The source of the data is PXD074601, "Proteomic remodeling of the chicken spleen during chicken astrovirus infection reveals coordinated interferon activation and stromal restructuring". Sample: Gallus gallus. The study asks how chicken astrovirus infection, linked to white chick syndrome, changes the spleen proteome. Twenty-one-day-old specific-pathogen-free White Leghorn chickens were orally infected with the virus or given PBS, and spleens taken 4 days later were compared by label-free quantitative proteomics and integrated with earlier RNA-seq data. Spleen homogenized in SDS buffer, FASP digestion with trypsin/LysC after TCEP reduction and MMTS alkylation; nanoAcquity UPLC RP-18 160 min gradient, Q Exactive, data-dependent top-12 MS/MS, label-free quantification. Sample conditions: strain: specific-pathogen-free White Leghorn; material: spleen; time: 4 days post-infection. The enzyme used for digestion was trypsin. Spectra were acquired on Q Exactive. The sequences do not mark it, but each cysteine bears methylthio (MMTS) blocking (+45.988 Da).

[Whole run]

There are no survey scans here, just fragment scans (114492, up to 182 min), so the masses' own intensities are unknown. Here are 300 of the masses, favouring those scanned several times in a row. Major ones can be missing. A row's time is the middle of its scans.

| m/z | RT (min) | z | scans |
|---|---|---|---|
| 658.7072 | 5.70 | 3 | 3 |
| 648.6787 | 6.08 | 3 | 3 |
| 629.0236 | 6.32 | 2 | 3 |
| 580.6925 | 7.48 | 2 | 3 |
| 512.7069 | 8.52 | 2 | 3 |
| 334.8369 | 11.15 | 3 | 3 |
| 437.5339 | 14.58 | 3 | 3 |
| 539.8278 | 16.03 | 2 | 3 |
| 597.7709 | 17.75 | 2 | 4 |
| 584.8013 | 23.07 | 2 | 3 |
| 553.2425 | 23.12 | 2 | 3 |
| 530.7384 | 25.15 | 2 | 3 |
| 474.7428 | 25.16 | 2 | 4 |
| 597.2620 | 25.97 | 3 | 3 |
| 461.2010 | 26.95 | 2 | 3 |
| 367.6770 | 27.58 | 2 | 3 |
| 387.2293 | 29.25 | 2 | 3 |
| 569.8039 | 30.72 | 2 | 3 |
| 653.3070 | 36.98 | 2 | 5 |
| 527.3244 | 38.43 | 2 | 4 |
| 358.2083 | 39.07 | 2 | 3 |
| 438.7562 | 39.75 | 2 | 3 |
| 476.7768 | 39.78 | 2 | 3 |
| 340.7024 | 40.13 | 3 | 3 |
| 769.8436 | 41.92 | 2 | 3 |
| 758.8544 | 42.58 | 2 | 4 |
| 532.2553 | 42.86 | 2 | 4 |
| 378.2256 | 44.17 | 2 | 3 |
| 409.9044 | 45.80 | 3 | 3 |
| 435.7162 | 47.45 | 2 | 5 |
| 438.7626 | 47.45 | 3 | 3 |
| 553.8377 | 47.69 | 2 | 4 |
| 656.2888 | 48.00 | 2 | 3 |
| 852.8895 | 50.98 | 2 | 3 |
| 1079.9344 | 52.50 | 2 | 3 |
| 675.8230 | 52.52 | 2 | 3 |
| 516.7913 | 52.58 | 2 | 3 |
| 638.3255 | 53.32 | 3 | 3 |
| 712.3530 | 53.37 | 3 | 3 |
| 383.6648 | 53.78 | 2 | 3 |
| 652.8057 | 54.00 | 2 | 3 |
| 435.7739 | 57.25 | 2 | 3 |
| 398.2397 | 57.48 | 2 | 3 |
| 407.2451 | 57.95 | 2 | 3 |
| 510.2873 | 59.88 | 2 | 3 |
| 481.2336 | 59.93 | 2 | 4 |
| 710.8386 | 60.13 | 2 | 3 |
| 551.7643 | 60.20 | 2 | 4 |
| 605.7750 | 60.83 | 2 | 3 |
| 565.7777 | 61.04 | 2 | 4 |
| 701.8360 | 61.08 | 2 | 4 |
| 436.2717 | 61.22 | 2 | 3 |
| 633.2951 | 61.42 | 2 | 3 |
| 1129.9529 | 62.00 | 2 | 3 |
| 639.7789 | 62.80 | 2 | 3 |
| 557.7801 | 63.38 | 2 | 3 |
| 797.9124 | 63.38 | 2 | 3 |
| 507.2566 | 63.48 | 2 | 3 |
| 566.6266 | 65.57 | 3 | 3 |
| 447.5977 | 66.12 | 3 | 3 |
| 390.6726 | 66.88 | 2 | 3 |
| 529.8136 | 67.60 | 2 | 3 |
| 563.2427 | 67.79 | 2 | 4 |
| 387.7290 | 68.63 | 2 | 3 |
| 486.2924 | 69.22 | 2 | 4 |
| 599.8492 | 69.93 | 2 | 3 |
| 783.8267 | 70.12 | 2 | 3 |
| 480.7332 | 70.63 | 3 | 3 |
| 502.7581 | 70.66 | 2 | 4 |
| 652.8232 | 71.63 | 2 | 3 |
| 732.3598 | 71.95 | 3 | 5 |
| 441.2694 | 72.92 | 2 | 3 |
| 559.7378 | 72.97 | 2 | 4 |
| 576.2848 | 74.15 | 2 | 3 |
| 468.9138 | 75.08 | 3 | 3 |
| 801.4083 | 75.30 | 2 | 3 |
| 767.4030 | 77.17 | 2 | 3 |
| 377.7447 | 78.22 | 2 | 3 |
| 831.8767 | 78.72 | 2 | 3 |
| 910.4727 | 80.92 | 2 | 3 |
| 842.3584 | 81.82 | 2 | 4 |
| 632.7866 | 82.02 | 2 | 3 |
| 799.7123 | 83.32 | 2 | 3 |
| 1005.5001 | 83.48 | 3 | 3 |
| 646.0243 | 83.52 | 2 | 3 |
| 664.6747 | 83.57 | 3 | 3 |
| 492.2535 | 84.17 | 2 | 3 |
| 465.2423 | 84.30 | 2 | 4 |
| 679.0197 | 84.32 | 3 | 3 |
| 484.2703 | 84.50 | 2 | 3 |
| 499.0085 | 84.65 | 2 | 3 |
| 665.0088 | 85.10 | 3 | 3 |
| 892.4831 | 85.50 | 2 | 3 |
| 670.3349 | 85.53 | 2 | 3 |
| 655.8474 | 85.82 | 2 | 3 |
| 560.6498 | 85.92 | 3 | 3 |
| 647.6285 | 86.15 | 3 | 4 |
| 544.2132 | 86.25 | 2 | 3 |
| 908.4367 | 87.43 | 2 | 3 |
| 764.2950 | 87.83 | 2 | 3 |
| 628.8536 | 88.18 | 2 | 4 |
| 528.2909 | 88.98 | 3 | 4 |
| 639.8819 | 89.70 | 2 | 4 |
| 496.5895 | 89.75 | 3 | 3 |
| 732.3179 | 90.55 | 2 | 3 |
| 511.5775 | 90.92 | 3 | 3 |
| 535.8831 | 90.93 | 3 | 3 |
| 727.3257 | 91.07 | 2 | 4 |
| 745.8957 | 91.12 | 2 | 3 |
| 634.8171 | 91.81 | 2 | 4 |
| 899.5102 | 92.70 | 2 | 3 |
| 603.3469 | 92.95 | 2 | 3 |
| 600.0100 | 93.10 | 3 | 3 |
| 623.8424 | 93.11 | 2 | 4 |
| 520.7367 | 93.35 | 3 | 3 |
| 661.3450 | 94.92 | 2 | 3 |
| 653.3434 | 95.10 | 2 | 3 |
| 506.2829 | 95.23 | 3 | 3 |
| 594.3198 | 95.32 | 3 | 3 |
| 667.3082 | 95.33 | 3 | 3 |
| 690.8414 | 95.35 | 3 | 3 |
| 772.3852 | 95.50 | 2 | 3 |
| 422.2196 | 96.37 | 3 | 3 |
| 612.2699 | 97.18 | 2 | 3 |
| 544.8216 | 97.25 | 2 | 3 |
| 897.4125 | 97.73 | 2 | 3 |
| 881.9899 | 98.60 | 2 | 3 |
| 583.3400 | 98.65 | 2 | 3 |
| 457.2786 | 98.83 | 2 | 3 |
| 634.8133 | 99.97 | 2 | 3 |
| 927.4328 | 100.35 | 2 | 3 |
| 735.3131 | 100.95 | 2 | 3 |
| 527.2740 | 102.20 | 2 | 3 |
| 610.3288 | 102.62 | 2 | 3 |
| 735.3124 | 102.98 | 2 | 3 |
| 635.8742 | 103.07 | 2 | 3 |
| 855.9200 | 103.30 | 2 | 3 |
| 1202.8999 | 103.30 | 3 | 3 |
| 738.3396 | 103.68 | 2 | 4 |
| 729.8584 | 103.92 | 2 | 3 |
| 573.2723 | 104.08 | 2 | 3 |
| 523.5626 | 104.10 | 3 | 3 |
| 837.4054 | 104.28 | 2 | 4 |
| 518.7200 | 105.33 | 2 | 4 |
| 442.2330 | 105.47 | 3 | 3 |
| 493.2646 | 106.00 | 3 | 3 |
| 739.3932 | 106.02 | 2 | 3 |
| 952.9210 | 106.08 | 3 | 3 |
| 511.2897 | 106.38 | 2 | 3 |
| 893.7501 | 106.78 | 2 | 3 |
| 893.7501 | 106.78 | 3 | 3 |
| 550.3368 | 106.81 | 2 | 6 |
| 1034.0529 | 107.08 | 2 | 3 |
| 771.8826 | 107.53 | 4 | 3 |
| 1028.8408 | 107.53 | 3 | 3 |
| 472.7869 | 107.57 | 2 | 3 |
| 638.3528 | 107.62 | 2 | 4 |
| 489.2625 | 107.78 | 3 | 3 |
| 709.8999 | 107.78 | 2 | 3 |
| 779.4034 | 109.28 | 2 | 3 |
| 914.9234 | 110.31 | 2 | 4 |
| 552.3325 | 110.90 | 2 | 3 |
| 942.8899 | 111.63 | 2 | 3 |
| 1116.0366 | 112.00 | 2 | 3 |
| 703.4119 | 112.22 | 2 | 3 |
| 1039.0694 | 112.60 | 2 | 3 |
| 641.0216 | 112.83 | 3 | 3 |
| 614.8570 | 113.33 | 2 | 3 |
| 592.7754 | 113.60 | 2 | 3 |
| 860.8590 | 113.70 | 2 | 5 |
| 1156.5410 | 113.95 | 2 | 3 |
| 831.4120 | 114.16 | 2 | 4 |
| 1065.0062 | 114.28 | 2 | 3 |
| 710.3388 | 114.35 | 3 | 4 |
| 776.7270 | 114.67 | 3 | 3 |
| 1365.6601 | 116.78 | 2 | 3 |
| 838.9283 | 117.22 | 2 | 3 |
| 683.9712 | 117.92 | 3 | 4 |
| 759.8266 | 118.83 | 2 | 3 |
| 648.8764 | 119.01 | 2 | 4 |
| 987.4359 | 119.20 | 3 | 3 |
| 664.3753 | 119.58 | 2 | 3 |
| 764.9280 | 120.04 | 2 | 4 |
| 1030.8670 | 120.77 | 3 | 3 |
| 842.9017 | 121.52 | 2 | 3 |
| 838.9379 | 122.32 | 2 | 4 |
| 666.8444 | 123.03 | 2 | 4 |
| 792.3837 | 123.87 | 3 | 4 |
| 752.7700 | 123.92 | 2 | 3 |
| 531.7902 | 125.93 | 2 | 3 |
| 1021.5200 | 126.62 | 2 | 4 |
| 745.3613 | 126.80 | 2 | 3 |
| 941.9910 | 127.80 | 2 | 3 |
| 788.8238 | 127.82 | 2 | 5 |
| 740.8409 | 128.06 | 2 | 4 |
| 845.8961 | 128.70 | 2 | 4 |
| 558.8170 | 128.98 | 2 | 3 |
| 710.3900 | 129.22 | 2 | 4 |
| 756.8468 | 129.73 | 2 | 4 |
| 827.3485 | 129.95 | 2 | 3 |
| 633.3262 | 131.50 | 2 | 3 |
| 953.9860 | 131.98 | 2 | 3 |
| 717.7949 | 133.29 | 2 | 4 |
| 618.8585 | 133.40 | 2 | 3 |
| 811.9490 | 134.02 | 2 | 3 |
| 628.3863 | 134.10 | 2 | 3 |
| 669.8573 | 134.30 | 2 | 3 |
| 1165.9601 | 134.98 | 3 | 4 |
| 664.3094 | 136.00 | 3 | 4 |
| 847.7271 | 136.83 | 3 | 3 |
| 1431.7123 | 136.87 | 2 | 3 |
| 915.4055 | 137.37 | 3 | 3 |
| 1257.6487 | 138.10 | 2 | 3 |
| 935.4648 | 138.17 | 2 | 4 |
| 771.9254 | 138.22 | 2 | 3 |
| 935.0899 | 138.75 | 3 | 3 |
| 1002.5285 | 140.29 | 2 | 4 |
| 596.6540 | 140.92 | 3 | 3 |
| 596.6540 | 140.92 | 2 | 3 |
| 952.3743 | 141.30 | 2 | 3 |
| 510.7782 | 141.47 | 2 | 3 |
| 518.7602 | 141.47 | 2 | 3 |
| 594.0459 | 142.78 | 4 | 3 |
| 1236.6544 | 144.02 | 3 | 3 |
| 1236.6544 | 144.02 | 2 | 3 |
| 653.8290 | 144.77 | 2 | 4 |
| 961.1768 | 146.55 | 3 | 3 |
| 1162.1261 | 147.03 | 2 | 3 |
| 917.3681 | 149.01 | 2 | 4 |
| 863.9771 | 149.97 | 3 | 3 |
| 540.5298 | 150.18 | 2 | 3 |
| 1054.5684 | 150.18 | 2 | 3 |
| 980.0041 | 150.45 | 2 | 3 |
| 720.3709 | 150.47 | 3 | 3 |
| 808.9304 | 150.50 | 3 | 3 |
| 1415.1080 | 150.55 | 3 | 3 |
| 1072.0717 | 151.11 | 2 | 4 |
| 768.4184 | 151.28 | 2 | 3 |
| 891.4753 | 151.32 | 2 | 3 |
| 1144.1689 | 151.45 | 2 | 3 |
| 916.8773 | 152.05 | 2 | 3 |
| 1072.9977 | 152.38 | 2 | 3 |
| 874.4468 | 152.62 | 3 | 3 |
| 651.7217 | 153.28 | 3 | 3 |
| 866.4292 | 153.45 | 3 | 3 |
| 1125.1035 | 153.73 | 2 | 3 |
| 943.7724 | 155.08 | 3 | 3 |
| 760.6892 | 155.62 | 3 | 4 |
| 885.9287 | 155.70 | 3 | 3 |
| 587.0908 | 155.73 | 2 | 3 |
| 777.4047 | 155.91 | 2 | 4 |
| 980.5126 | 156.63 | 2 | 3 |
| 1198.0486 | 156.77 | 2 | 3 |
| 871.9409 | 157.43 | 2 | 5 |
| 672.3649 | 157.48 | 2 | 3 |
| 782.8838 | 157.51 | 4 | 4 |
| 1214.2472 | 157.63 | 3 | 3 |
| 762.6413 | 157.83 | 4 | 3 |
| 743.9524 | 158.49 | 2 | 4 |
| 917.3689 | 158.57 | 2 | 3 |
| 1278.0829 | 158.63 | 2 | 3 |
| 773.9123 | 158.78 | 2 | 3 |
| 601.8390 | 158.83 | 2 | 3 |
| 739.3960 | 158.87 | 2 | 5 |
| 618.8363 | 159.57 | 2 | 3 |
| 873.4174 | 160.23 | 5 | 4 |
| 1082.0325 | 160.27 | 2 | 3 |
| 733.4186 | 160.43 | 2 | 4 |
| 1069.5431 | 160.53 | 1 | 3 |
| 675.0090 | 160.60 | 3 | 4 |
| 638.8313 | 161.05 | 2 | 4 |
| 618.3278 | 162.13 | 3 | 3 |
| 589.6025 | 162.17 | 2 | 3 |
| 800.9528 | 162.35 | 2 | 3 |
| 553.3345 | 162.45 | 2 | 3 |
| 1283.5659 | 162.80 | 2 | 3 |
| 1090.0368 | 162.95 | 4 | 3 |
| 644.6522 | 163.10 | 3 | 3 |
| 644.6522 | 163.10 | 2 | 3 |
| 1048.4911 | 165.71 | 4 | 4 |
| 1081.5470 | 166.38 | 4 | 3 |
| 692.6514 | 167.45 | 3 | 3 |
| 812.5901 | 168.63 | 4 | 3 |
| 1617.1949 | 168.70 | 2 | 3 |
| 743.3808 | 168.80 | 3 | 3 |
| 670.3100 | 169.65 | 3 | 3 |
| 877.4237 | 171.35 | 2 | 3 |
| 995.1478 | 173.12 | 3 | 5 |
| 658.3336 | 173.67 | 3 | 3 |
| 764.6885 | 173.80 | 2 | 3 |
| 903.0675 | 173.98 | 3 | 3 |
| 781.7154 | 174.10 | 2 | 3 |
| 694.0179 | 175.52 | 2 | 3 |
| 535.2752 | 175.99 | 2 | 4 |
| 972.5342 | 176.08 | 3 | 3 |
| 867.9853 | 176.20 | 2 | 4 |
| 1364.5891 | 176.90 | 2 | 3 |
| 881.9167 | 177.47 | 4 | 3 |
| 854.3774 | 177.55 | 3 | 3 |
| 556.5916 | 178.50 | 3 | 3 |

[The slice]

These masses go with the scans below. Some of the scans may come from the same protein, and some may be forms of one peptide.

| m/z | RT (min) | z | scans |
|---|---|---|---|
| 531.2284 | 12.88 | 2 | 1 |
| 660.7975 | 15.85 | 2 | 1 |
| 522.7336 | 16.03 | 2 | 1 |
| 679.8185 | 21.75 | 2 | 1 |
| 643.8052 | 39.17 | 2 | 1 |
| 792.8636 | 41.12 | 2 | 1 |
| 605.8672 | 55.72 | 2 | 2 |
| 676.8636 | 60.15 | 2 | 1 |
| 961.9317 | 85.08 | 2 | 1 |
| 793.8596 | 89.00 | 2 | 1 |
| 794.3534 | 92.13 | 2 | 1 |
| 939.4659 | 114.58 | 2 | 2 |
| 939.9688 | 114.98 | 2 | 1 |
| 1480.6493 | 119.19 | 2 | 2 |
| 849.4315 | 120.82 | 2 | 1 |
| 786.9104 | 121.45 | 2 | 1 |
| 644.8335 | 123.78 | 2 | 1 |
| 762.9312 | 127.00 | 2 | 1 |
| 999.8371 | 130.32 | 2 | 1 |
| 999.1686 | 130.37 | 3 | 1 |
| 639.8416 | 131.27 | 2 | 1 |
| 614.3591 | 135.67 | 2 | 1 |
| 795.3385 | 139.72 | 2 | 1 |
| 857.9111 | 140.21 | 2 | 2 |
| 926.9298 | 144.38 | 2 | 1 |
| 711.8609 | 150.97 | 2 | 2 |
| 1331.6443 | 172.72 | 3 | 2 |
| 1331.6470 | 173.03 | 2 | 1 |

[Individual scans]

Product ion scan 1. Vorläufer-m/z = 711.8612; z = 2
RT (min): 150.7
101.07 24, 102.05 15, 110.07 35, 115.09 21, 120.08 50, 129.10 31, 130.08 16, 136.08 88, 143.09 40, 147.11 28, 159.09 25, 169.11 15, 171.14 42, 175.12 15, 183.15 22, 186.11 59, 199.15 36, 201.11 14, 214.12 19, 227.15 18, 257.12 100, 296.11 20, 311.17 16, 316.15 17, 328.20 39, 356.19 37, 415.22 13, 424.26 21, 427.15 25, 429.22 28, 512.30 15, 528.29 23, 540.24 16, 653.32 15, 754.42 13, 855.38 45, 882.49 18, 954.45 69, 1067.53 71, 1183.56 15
Candidate peptides:
- AANVLVSDLLMCK [0.99]
Source protein: Tyrosine-protein kinase (LYN, A0A8V0XKJ7)
Peaks accounted for:
a2	115.09
y1	147.11
b3	257.12
y2	296.11
internal-SDL	316.15
a4	328.20
b4	356.19
internal-LVSD	415.22
y3	427.15
y4	540.24
y5	653.32
y7	855.38
y8	954.45
y9	1067.53

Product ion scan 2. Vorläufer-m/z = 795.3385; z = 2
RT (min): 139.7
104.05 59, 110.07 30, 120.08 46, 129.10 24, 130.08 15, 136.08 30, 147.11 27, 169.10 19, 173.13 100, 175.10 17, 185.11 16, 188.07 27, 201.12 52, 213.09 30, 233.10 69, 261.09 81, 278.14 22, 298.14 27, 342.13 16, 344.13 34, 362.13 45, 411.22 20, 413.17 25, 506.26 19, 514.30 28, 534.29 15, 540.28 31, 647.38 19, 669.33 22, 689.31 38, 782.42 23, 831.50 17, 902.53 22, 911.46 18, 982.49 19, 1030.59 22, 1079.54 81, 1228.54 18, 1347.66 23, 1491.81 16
Candidate peptides:
- METCPAELYDIMK [0.99]
Source protein: Tyrosine-protein kinase (LYN, A0A8V0XKJ7)
Peaks accounted for:
imm(M)	104.05
imm(Y)	136.08
y1	147.11
a2	233.10
b2	261.09
internal-PAE	298.14
b3-H2O	344.13
b3	362.13
internal-PAEL	411.22
y4	506.26
y9^2	540.28
y5	669.33
internal-PAELYD	689.31
y6	782.42
y7	911.46
y8	982.49
y9	1079.54
y10	1228.54

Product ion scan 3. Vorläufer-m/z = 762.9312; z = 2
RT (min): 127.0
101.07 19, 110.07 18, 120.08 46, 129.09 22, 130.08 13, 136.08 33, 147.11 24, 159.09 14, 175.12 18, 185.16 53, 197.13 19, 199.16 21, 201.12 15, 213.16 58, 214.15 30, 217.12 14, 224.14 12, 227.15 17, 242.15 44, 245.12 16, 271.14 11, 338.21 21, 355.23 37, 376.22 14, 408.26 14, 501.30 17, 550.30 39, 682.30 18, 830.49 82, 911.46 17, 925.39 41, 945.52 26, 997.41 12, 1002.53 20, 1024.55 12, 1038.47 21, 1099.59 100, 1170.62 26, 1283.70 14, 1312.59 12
Candidate peptides:
- QLLAPGN[+0.9840]GPGAFLIR [0.99]
Source protein: Tyrosine-protein kinase (LYN, A0A8V0XKJ7)
Peaks accounted for:
a1	101.07
imm(F)	120.08
y1	175.12
a2	214.15
b2-H2O	224.14
b2	242.15
b3-NH3	338.21
b3	355.23
b4-H2O	408.26
y11^2	550.30
y8	830.49
y9	945.52
y10	1002.53
y11	1099.59
y12	1170.62
y13	1283.70

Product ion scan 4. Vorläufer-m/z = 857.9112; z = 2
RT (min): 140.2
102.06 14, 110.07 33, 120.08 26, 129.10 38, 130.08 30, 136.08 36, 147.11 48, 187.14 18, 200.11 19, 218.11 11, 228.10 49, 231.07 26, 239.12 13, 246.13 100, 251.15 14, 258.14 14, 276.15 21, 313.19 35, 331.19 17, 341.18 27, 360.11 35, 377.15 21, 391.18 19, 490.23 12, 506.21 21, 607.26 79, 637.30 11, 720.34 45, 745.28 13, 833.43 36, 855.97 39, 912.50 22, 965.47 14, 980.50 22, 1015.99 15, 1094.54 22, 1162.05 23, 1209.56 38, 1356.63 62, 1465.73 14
Candidate peptides:
- SGTIFDNFLITDDEK [0.99]
Source protein: Calreticulin (Q6EE32)
Peaks accounted for:
imm(E)	102.06
imm(F)	120.08
y1-H2O	129.10
y1-NH3	130.08
y1	147.11
a3	218.11
y2-H2O	258.14
y2	276.15
b4-H2O	341.18
internal-FDN	377.15
y3	391.18
internal-IFDN	490.23
y4	506.21
y5	607.26
y6	720.34
y7	833.43
y8	980.50
y9	1094.54
y10	1209.56
y11	1356.63

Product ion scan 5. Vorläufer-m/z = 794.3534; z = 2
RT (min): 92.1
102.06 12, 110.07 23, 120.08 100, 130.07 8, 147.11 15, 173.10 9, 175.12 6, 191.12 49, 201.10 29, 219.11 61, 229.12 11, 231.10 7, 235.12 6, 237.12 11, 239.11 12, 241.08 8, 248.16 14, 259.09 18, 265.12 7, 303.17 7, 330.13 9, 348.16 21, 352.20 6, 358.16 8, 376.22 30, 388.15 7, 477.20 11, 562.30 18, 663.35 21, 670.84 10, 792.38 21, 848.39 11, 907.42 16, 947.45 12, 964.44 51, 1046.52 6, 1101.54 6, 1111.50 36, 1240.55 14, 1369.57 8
Candidate peptides:
- FAEEFGN[+0.9840]ETWGATK [0.99]
Source protein: Calreticulin (Q6EE32)
Peaks accounted for:
imm(E)	102.06
imm(F)	120.08
y1	147.11
a2	191.12
b2-H2O	201.10
b2	219.11
internal-ET	231.10
internal-EE-H2O	241.08
y2	248.16
internal-EE	259.09
internal-AEE	330.13
b3	348.16
y4	376.22
b4	477.20
y5	562.30
y6	663.35
y7	792.38
y8	907.42
y9	964.44
y10	1111.50
y11	1240.55

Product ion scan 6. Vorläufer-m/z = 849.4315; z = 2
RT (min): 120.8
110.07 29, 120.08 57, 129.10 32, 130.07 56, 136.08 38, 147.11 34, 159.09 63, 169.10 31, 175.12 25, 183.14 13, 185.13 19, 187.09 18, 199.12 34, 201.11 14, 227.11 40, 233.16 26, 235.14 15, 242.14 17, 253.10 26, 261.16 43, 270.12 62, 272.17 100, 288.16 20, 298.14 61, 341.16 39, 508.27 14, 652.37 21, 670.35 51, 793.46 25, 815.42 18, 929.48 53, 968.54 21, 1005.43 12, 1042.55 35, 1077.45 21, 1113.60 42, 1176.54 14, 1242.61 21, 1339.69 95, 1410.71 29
Candidate peptides:
- WTAPEAINYGSFTIK [0.99]
Source protein: Tyrosine-protein kinase (LYN, A0A8V0XKJ7)
Peaks accounted for:
imm(F)	120.08
imm(Y)	136.08
y1	147.11
imm(W)	159.09
internal-AI	185.13
b2-H2O	270.12
internal-APE	298.14
b3-H2O	341.16
y6	652.37
y12^2	670.35
y7	815.42
y8	929.48
y9	1042.55
y10	1113.60
y11	1242.61
y12	1339.69
y13	1410.71

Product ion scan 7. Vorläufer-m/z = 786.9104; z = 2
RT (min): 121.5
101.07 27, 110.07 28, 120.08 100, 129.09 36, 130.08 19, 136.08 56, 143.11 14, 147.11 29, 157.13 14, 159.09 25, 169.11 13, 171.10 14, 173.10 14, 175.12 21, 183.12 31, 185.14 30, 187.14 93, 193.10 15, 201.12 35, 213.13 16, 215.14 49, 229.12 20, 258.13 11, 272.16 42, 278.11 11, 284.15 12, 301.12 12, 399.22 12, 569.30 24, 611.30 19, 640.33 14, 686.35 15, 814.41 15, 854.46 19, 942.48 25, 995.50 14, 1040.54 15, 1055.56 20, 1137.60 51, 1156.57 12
Candidate peptides:
- TIGYPWTLAYSTAK at M+1 [0.99]
Source protein: Oxidation resistance protein 1 (OXR1, A0A8V0YI40)
Peaks accounted for:
imm(Y)	136.08
y1	147.11
imm(W)	159.09
y2-NH3	201.12
b2	215.14
b3	272.16
y5	569.30
y6	640.33
y8	854.46
y9	1040.54
y10	1137.60

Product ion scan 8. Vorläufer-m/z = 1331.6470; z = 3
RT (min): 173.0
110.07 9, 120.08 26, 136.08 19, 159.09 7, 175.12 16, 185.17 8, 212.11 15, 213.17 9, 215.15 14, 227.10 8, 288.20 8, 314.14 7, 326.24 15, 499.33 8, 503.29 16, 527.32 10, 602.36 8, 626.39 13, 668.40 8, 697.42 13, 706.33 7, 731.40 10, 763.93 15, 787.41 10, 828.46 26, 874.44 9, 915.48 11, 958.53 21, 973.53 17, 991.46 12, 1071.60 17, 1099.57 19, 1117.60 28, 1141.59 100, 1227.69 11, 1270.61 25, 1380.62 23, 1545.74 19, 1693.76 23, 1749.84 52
Candidate peptides:
- WVHPEIDNPEYTPDPNLYAYDSFGVIGLDLWQVK at M+2 [0.85]
Source protein: Calreticulin (Q6EE32)
Peaks accounted for:
imm(H)	110.07
imm(F)	120.08
imm(Y)	136.08
imm(W)	159.09
b3^2	212.11
y13^2	731.40
y8	958.53
b8	991.46
y9	1071.60
y11	1227.69
b11	1380.62
b27^2	1545.74
b14	1693.76

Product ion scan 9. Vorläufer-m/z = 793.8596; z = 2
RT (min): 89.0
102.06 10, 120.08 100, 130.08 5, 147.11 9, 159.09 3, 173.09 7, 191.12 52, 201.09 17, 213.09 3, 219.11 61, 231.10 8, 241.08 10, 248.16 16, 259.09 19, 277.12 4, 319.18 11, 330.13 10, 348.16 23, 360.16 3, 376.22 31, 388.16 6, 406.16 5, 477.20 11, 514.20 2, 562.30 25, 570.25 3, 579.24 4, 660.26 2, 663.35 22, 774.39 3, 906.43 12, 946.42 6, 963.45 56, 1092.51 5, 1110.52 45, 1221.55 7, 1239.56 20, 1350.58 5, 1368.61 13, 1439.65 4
Against scan 5, this peptide measures about 0.99 Da lighter. Shared peaks include that scan's b2, b3, b4, y1, y2, y4, y5 and y6. Moved by the same mass: scan 5's y8 to 906.43, y9 to 963.45, y10 to 1110.52, y11 to 1239.56.
Candidate peptides:
- FAEEFGNETWGATK [0.99]
Source protein: Calreticulin (Q6EE32)
Peaks accounted for:
imm(E)	102.06
imm(F)	120.08
y1	147.11
imm(W)	159.09
a2	191.12
internal-AE	201.09
internal-ET-H2O	213.09
b2	219.11
internal-ET	231.10
internal-EE-H2O	241.08
y2	248.16
internal-EE	259.09
internal-EF	277.12
internal-AEE	330.13
b3	348.16
y4	376.22
internal-EEF	406.16
b4	477.20
y5	562.30
y6	663.35
y7-H2O	774.39
y8	906.43
y9-NH3	946.42
y9	963.45
y10-H2O	1092.51
y10	1110.52
y11-H2O	1221.55
y11	1239.56
y12	1368.61
y13	1439.65

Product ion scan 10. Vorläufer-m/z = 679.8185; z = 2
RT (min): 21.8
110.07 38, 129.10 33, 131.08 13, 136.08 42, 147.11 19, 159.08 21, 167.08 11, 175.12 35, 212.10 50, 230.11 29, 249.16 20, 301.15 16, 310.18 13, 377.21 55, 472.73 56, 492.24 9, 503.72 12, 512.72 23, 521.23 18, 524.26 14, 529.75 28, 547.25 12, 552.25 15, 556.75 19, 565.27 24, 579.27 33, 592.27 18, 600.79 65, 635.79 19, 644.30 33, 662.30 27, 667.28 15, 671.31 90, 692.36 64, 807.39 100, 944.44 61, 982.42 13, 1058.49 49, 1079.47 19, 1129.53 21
Candidate peptides:
- ASAANHDLSDTTR [0.99]
Source protein: Uncharacterized protein (A0A8V0YRS7)
Peaks accounted for:
imm(H)	110.07
a2	131.08
b2	159.08
y1	175.12
b3-H2O	212.10
b3	230.11
y3	377.21
y8^2	472.73
y4	492.24
y9-NH3^2	521.23
a6	524.26
y9^2	529.75
b6	552.25
y10-NH3^2	556.75
y10^2	565.27
y5	579.27
y11-NH3^2	592.27
y11^2	600.79
y12-NH3^2	635.79
y12^2	644.30
b7	667.28
precursor-NH3^2	671.31
y6	692.36
y7	807.39
y8	944.44
b10	982.42
y9	1058.49
y10	1129.53

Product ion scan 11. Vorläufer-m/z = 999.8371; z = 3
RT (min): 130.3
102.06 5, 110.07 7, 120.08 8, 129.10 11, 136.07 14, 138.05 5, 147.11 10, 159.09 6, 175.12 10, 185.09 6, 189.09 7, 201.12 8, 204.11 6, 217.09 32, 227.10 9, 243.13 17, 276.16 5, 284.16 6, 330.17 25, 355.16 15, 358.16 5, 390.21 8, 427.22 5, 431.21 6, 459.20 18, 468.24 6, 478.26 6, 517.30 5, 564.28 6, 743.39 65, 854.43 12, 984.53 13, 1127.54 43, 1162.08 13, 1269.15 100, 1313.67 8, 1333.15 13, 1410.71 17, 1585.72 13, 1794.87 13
Candidate peptides:
- TDLEPEAFRPNLSDPSELLQPEQIEK at M+2 [0.90]
Source protein: Oxidation resistance protein 1 (OXR1, A0A8V0YI40)
Peaks accounted for:
imm(E)	102.06
imm(F)	120.08
y1-H2O	129.10
y1	147.11
internal-PS	185.09
a2	189.09
internal-LS	201.12
internal-LE	243.13
y2	276.16
b3	330.17
internal-QPE	355.16
internal-DLE	358.16
y7-H2O^2	427.22
internal-LQPE	468.24
y4	517.30
y6	743.39
y7-NH3	854.43
y8	984.53
y22^2	1269.15

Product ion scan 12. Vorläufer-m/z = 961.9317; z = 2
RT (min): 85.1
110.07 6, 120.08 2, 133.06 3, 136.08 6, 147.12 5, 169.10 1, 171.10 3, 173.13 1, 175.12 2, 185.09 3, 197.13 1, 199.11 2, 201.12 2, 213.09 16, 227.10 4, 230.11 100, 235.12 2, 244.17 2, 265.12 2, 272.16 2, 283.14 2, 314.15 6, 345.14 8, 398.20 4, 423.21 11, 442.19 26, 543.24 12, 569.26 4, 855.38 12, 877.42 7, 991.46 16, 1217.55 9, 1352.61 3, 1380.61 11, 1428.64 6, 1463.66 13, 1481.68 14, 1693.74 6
Candidate peptides:
- WVHPEIDNPEYTPDPN [0.99]
Source protein: Calreticulin (Q6EE32)
Peaks accounted for:
imm(H)	110.07
y1	133.06
imm(Y)	136.08
internal-TP	199.11
y2-NH3	213.09
internal-PE	227.10
y2	230.11
internal-HP	235.12
internal-YT	265.12
y3	345.14
b3	423.21
y4	442.19
y5	543.24
internal-PEIDN	569.26
b7	877.42
b8	991.46
b10	1217.55
b11	1380.61
b12-H2O	1463.66
b12	1481.68
b14	1693.74

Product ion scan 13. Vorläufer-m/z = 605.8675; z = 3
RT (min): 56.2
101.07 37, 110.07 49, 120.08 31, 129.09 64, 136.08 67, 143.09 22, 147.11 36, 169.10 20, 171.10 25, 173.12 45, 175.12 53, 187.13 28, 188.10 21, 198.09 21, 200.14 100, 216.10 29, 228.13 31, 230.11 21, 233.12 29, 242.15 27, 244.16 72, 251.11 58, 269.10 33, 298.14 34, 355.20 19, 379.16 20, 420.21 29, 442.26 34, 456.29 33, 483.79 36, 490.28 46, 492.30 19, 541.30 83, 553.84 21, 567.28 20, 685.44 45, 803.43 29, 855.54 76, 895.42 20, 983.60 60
Candidate peptides: no confident match

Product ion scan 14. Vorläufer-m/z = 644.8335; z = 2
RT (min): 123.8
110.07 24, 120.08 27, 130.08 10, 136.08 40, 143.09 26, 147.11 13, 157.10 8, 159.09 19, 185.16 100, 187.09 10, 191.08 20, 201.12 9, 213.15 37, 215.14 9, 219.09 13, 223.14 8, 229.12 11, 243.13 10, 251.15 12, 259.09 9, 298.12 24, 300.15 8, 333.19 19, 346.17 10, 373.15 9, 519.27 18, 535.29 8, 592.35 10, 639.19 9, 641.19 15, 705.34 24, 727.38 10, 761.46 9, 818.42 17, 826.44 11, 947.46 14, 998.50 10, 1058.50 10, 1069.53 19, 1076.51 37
Candidate peptides:
- VIEELGEWWK [0.99]
Source protein: Tyrosine-protein kinase (LYN, A0A8V0XKJ7)
Peaks accounted for:
y1	147.11
imm(W)	159.09
y2	333.19
internal-GEW	373.15
y3	519.27
y5	705.34
y6	818.42
y7	947.46
y8-H2O	1058.50
y8	1076.51

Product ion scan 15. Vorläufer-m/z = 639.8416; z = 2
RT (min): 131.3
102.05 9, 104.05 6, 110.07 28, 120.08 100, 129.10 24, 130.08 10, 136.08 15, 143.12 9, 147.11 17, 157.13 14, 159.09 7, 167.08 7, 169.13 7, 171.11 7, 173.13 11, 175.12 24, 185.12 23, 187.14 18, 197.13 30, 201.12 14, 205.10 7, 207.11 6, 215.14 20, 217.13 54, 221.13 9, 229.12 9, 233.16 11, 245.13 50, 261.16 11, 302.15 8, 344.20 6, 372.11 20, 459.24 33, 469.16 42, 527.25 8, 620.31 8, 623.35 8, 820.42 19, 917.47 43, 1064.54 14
Candidate peptides:
- ITFPSINDMIK [0.99]
Source protein: Tyrosine-protein kinase (LYN, A0A8V0XKJ7)
Peaks accounted for:
imm(M)	104.05
imm(F)	120.08
y1-H2O	129.10
y1	147.11
internal-SI-CO	173.13
a2	187.14
b2-H2O	197.13
internal-SI	201.12
b2	215.14
internal-FP-CO	217.13
internal-FP	245.13
b3-H2O	344.20
y8^2	459.24
internal-PSIND	527.25
y5	620.31
y7	820.42
y8	917.47
y9	1064.54

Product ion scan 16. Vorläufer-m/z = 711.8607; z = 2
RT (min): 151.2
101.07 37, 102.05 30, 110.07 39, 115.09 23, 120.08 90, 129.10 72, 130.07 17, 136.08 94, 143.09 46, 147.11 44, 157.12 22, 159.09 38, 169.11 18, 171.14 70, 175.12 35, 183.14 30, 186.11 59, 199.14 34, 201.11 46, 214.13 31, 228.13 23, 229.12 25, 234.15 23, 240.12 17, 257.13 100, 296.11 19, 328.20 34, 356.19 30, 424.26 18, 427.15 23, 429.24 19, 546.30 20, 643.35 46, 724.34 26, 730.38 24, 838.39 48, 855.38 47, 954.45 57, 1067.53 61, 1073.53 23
Same precursor as scan 1. Shared peaks include that scan's b3, b4, y2, y3, y7, y8 and y9.
Candidate peptides:
- AANVLVSDLLMCK [0.99]
Source protein: Tyrosine-protein kinase (LYN, A0A8V0XKJ7)
Peaks accounted for:
a2	115.09
b3	257.13
y2	296.11
a4	328.20
b4	356.19
y3	427.15
y7	855.38
y8	954.45
y9	1067.53

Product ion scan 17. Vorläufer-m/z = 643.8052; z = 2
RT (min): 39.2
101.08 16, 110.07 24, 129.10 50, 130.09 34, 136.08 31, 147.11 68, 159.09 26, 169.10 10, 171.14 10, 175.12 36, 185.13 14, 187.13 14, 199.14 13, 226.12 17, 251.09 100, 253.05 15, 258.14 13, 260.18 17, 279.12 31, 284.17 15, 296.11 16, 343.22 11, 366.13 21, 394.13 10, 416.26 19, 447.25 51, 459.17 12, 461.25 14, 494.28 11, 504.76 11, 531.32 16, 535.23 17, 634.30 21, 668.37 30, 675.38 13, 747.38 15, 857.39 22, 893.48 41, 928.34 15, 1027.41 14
Candidate peptides:
- DYDPQHGDVIK [0.99]
Source protein: Tyrosine-protein kinase (LYN, A0A8V0XKJ7)
Peaks accounted for:
imm(H)	110.07
y1-NH3	130.09
imm(Y)	136.08
y1	147.11
a3	366.13
b3	394.13
y8^2	447.25
y9^2	504.76
y5	531.32
internal-PQHGD	535.23
internal-PQHGDV	634.30
y6	668.37
y8	893.48
b8	928.34
b9	1027.41

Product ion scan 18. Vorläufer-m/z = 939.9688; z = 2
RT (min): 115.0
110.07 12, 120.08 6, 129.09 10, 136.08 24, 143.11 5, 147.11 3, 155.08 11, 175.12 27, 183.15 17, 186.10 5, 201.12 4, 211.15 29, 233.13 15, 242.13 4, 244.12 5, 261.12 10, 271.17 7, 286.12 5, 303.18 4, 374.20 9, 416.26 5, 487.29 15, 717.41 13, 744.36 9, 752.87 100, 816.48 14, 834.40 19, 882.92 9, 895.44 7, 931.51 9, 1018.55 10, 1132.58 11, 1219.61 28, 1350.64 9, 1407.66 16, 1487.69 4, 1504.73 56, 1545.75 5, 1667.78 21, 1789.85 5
Candidate peptides:
- IPYPGMSNSDVMVALQR at M+1 [0.99]
Source protein: Tyrosine-protein kinase (LYN, A0A8V0XKJ7)
Peaks accounted for:
imm(Y)	136.08
internal-PG	155.08
y1	175.12
a2	183.15
b2	211.15
internal-PY-CO	233.13
internal-PY	261.12
internal-PGM	286.12
y2	303.18
b3	374.20
y3	416.26
y4	487.29
y6	717.41
y14-NH3^2	744.36
y14^2	752.87
y7	816.48
y15^2	834.40
y16^2	882.92
y8	931.51
y9	1018.55
y10	1132.58
y11	1219.61
y12	1350.64
y13	1407.66
y14-NH3	1487.69
y14	1504.73
y15	1667.78

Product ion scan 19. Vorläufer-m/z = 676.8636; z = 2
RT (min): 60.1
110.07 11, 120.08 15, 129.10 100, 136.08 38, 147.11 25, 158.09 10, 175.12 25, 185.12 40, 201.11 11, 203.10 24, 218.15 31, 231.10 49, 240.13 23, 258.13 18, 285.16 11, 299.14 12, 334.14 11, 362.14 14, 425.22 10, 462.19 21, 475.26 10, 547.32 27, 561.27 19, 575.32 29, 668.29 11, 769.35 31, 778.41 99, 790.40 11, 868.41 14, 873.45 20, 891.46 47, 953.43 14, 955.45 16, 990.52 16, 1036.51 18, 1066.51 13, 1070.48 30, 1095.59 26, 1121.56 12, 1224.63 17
Candidate peptides:
- KEGFIPSNYVAK [0.99]
Source protein: Tyrosine-protein kinase (LYN, A0A8V0XKJ7)
Peaks accounted for:
imm(F)	120.08
y1-H2O	129.10
imm(Y)	136.08
y1	147.11
y2	218.15
b2-H2O	240.13
internal-EGF	334.14
a5	547.32
internal-PSNYV	561.27
b5	575.32
y7	778.41
b8	873.45
b9	1036.51
y10	1095.59
y11	1224.63

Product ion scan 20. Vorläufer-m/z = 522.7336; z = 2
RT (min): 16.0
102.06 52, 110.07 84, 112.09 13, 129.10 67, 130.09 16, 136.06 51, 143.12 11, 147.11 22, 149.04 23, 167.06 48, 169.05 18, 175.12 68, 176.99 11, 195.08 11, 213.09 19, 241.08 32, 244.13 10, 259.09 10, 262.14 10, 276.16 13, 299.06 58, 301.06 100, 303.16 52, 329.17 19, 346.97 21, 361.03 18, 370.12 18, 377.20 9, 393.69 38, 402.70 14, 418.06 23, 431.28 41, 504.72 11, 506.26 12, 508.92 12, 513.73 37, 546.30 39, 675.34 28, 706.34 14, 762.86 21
Candidate peptides:
- [-17.0265]-QEEEDKQR [0.99]
Source protein: Calreticulin (Q6EE32)
Peaks accounted for:
imm(E)	102.06
imm(R-NH3)	112.09
y1	175.12
a2	213.09
b2	241.08
y5-H2O^2	329.17
b3	370.12
y6-H2O^2	393.69
y6^2	402.70
y3	431.28
precursor-H2O^2	513.73
y4	546.30
y5	675.34

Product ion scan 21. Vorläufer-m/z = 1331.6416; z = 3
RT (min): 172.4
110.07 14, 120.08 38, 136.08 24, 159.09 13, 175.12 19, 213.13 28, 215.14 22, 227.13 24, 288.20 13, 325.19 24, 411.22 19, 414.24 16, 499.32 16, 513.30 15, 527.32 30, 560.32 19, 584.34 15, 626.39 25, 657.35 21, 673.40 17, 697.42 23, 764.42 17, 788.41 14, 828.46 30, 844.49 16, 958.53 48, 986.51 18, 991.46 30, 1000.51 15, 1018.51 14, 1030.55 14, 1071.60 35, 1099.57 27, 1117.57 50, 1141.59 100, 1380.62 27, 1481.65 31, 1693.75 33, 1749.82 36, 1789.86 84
Candidate peptides:
- WVHPEIDNPEYTPDPN[+0.9840]LYAYDSFGVIGLDLWQVK at M+1 [0.45]
- WVHPEIDNPEYTPDPNLYAYDSFGVIGLDLWQVK at M+2 [0.15]
Source protein: Calreticulin (Q6EE32), if the peptide is right
Peaks accounted for (best match):
imm(H)	110.07
imm(F)	120.08
imm(Y)	136.08
imm(W)	159.09
y4	560.32
y5	673.40
y8	958.53
b8	991.46
b11	1380.62
b14	1693.75

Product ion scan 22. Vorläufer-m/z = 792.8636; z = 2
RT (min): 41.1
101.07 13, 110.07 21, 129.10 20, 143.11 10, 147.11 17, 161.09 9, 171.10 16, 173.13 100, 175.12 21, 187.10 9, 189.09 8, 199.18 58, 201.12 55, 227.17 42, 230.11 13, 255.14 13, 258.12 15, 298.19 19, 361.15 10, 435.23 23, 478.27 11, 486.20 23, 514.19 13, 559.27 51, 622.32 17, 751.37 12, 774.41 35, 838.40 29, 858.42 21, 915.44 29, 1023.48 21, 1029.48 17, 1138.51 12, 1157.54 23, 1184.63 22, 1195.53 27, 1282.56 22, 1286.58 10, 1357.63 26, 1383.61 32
Candidate peptides:
- TVTSGDGQSEGSSLMK at M+1 [0.99]
Source protein: Oxidation resistance protein 1 (OXR1, A0A8V0YI40)
Peaks accounted for:
imm(Q)	101.07
y1	147.11
a2	173.13
y4	478.27
y6	622.32
y7	751.37
y8	838.40
y10	1023.48
y11	1138.51
y12	1195.53
y13	1282.56
y14	1383.61

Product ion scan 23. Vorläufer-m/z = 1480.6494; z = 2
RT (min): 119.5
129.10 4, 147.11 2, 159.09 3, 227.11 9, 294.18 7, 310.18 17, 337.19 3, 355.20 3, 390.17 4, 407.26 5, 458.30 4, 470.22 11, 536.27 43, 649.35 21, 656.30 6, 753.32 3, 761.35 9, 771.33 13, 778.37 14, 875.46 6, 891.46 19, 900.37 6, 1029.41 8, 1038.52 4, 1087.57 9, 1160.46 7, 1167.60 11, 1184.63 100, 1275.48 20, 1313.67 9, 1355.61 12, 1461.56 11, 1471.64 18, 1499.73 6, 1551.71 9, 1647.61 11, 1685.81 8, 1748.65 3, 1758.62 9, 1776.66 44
Candidate peptides:
- KPEDWDEEMDGEWEPPVIQNPEYK [0.99]
Source protein: Calreticulin (Q6EE32)
Peaks accounted for:
y1-H2O	129.10
y1	147.11
imm(W)	159.09
internal-PPV	294.18
y2	310.18
b3-H2O	337.19
b3	355.20
internal-PEY	390.17
internal-PPVI	407.26
b4	470.22
y4	536.27
b5	656.30
b6-H2O	753.32
y6-NH3	761.35
b6	771.33
y6	778.37
y7	891.46
b7	900.37
b8	1029.41
y9	1087.57
b9	1160.46
y10-NH3	1167.60
y10	1184.63
b10	1275.48
y11	1313.67
b12	1461.56
precursor-H2O^2	1471.64
y12	1499.73
b13	1647.61
y14	1685.81
b14-H2O	1758.62
b14	1776.66

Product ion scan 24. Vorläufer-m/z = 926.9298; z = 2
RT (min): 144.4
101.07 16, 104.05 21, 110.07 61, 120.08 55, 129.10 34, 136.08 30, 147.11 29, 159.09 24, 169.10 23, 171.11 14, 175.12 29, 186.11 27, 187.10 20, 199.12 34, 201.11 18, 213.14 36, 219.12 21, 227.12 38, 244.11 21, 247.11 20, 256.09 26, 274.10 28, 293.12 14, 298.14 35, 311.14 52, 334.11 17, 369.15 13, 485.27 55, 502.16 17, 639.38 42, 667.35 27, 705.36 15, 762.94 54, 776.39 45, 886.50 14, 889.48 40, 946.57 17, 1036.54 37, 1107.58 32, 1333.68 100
Candidate peptides:
- EGSMDPEAFLAEANLMK [0.99]
Source protein: a variant or close relative of Tyrosine-protein kinase (LYN, A0A8V0XKJ7)
Peaks accounted for:
imm(M)	104.05
imm(F)	120.08
y1	147.11
b3-H2O	256.09
b3	274.10
internal-PEA	298.14
internal-SMD	334.11
b5-H2O	502.16
y12^2	667.35
y6	705.36
y7	776.39
y8	889.48
y9	1036.54
y10	1107.58
y12	1333.68

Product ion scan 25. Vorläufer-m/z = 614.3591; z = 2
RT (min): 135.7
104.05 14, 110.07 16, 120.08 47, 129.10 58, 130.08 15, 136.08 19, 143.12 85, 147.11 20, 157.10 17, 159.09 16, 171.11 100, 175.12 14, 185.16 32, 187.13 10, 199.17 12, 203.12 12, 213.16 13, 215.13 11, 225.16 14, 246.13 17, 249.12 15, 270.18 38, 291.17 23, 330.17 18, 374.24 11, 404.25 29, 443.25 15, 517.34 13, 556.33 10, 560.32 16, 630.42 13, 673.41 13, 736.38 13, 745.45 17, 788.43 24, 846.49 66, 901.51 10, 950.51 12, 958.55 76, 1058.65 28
Candidate peptides:
- GVIGLDLWQVK [0.99]
Source protein: Calreticulin (Q6EE32)
Peaks accounted for:
a2	129.10
y1	147.11
b2	157.10
imm(W)	159.09
b3	270.18
y3	374.24
y4	560.32
y5	673.41
y6	788.43
y7	901.51

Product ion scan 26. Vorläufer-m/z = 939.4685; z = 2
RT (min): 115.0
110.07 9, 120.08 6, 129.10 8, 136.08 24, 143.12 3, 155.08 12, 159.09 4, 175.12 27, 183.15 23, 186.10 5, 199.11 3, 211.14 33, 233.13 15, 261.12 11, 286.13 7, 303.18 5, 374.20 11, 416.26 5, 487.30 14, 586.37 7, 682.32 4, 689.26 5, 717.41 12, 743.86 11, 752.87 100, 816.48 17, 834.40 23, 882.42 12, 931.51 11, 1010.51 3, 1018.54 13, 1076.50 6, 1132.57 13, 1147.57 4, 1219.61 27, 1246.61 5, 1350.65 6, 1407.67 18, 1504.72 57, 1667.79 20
Candidate peptides:
- IPYPGMSNSDVMVALQR [0.99]
Source protein: Tyrosine-protein kinase (LYN, A0A8V0XKJ7)
Peaks accounted for:
imm(Y)	136.08
internal-PG	155.08
y1	175.12
a2	183.15
b2	211.14
internal-PY-CO	233.13
internal-PY	261.12
y2	303.18
y3	416.26
y4	487.30
y5	586.37
y6	717.41
y14-H2O^2	743.86
y14^2	752.87
y7	816.48
y15^2	834.40
y8	931.51
y9	1018.54
y10	1132.57
y11	1219.61
y12	1350.65
y13	1407.67
y14	1504.72
y15	1667.79

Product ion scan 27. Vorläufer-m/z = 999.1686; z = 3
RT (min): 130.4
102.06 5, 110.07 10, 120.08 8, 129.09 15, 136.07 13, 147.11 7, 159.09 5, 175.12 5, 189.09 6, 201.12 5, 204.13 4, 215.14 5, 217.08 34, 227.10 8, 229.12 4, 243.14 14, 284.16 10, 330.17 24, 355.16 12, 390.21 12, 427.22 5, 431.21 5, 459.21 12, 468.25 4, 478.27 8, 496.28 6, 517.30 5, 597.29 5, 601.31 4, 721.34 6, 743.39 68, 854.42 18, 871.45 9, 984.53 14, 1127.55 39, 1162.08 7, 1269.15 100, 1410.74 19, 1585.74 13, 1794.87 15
Candidate peptides:
- TDLEPEAFRPNLSDPSELLQPEQIEK [0.90]
Source protein: Oxidation resistance protein 1 (OXR1, A0A8V0YI40)
Peaks accounted for:
imm(E)	102.06
imm(F)	120.08
y1	147.11
a2	189.09
internal-LS	201.12
internal-LE-CO	215.14
b2	217.08
internal-DL	229.12
internal-LE	243.14
b3	330.17
internal-QPE	355.16
y7-H2O^2	427.22
a4	431.21
b4	459.21
y4	517.30
internal-PEAFR	601.31
y6	743.39
y7-NH3	854.42
y7	871.45
y8	984.53
y22^2	1269.15
y12	1410.74
b14	1585.74

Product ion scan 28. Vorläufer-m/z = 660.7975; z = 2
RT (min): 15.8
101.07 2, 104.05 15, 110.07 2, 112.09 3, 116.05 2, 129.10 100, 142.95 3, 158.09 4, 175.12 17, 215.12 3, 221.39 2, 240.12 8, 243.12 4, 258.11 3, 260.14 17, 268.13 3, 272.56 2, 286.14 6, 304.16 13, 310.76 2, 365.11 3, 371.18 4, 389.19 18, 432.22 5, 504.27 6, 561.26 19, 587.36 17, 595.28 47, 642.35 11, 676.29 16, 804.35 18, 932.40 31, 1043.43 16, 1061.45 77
Candidate peptides:
- MKEQQDEEQR [0.99]
Source protein: Calreticulin (Q6EE32)
Peaks accounted for:
imm(Q)	101.07
imm(M)	104.05
imm(R-NH3)	112.09
y1-NH3	158.09
y1	175.12
b2-NH3	243.12
internal-EQ	258.11
b2	260.14
b3-H2O	371.18
b3	389.19
y3	432.22
y4	561.26
y9^2	595.28
y5	676.29
y6	804.35
y7	932.40
y8-H2O	1043.43
y8	1061.45

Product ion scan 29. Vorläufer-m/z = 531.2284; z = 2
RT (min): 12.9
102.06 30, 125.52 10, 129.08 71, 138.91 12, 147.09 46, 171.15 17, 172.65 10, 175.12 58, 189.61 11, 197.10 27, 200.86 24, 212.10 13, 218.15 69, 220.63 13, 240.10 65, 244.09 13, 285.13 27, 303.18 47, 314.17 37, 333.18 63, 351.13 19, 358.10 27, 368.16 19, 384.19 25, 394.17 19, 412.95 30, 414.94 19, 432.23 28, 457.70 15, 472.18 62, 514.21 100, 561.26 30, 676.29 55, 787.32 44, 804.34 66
Compared with scan 28, the neutral mass is about 259.14 Da lighter. Recurring here: that scan's y1, y3, y4, y5 and y6.
Candidate peptides:
- EQQDEEQR [0.99]
Source protein: Calreticulin (Q6EE32)
Peaks accounted for:
a1	102.06
y1	175.12
b2-H2O	240.10
y2	303.18
b3-H2O	368.16
y3	432.23
y7-H2O^2	457.70
y4	561.26
y5	676.29
y6-NH3	787.32
y6	804.34

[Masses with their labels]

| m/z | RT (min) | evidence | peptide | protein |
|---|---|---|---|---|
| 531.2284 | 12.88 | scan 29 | EQQDEEQR | Calreticulin (Q6EE32) |
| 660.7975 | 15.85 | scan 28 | MKEQQDEEQR | Calreticulin (Q6EE32) |
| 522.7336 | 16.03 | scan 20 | [-17.0265]-QEEEDKQR | Calreticulin (Q6EE32) |
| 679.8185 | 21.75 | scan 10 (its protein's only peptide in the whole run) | ASAANHDLSDTTR | Uncharacterized protein (A0A8V0YRS7) (rests on one peptide) |
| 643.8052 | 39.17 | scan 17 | DYDPQHGDVIK | LYN |
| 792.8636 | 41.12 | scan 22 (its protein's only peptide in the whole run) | TVTSGDGQSEGSSLMK at M+1 | OXR1 (rests on one peptide) |
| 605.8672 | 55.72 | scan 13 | unknown | - |
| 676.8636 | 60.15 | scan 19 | KEGFIPSNYVAK | LYN |
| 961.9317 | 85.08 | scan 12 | WVHPEIDNPEYTPDPN | Calreticulin (Q6EE32) |
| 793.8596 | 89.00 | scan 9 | FAEEFGNETWGATK | Calreticulin (Q6EE32) |
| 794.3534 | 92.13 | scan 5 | FAEEFGN[+0.9840]ETWGATK | Calreticulin (Q6EE32) |
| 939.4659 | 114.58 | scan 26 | IPYPGMSNSDVMVALQR | LYN |
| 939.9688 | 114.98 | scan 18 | IPYPGMSNSDVMVALQR at M+1 | LYN |
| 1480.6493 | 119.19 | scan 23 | KPEDWDEEMDGEWEPPVIQNPEYK | Calreticulin (Q6EE32) |
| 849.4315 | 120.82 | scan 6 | WTAPEAINYGSFTIK | LYN |
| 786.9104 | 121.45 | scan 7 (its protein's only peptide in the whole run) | TIGYPWTLAYSTAK at M+1 | OXR1 (rests on one peptide) |
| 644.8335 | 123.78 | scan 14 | VIEELGEWWK | LYN |
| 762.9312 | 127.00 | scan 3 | QLLAPGN[+0.9840]GPGAFLIR | LYN |
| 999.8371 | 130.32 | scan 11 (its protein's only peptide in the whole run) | TDLEPEAFRPNLSDPSELLQPEQIEK at M+2 | OXR1 (rests on one peptide) |
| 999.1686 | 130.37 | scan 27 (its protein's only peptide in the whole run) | TDLEPEAFRPNLSDPSELLQPEQIEK | OXR1 (rests on one peptide) |
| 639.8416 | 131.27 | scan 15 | ITFPSINDMIK | LYN |
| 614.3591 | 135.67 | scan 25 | GVIGLDLWQVK | Calreticulin (Q6EE32) |
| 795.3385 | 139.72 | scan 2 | METCPAELYDIMK | LYN |
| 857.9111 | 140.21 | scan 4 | SGTIFDNFLITDDEK | Calreticulin (Q6EE32) |
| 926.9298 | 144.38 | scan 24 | EGSMDPEAFLAEANLMK | a variant or close relative of LYN |
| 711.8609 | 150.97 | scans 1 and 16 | AANVLVSDLLMCK | LYN |
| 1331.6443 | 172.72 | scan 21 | WVHPEIDNPEYTPDPN[+0.9840]LYAYDSFGVIGLDLWQVK at M+1 (only a guess) | Calreticulin (Q6EE32), if the peptide is right |
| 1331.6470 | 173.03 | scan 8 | WVHPEIDNPEYTPDPNLYAYDSFGVIGLDLWQVK at M+2 | Calreticulin (Q6EE32) |

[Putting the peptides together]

- Scans 1, 2, 3, 6, 14, 15, 16, 17, 18, 19, 24 and 26: 10 peptides of Tyrosine-protein kinase (LYN, A0A8V0XKJ7) or of its close relatives.
- Scans 4, 5, 8, 9, 12, 20, 23, 25, 28 and 29: 9 peptides of Calreticulin (Q6EE32). These scans cover residues 251-274, 291-353, 359-368 and 371-378 of its 404 residues. Scan 21 may belong here too.
- Scans 7, 11, 22 and 27: 3 peptides of Oxidation resistance protein 1 (OXR1, A0A8V0YI40). These scans cover residues 626-641, 763-788 and 797-810 of its 940 residues.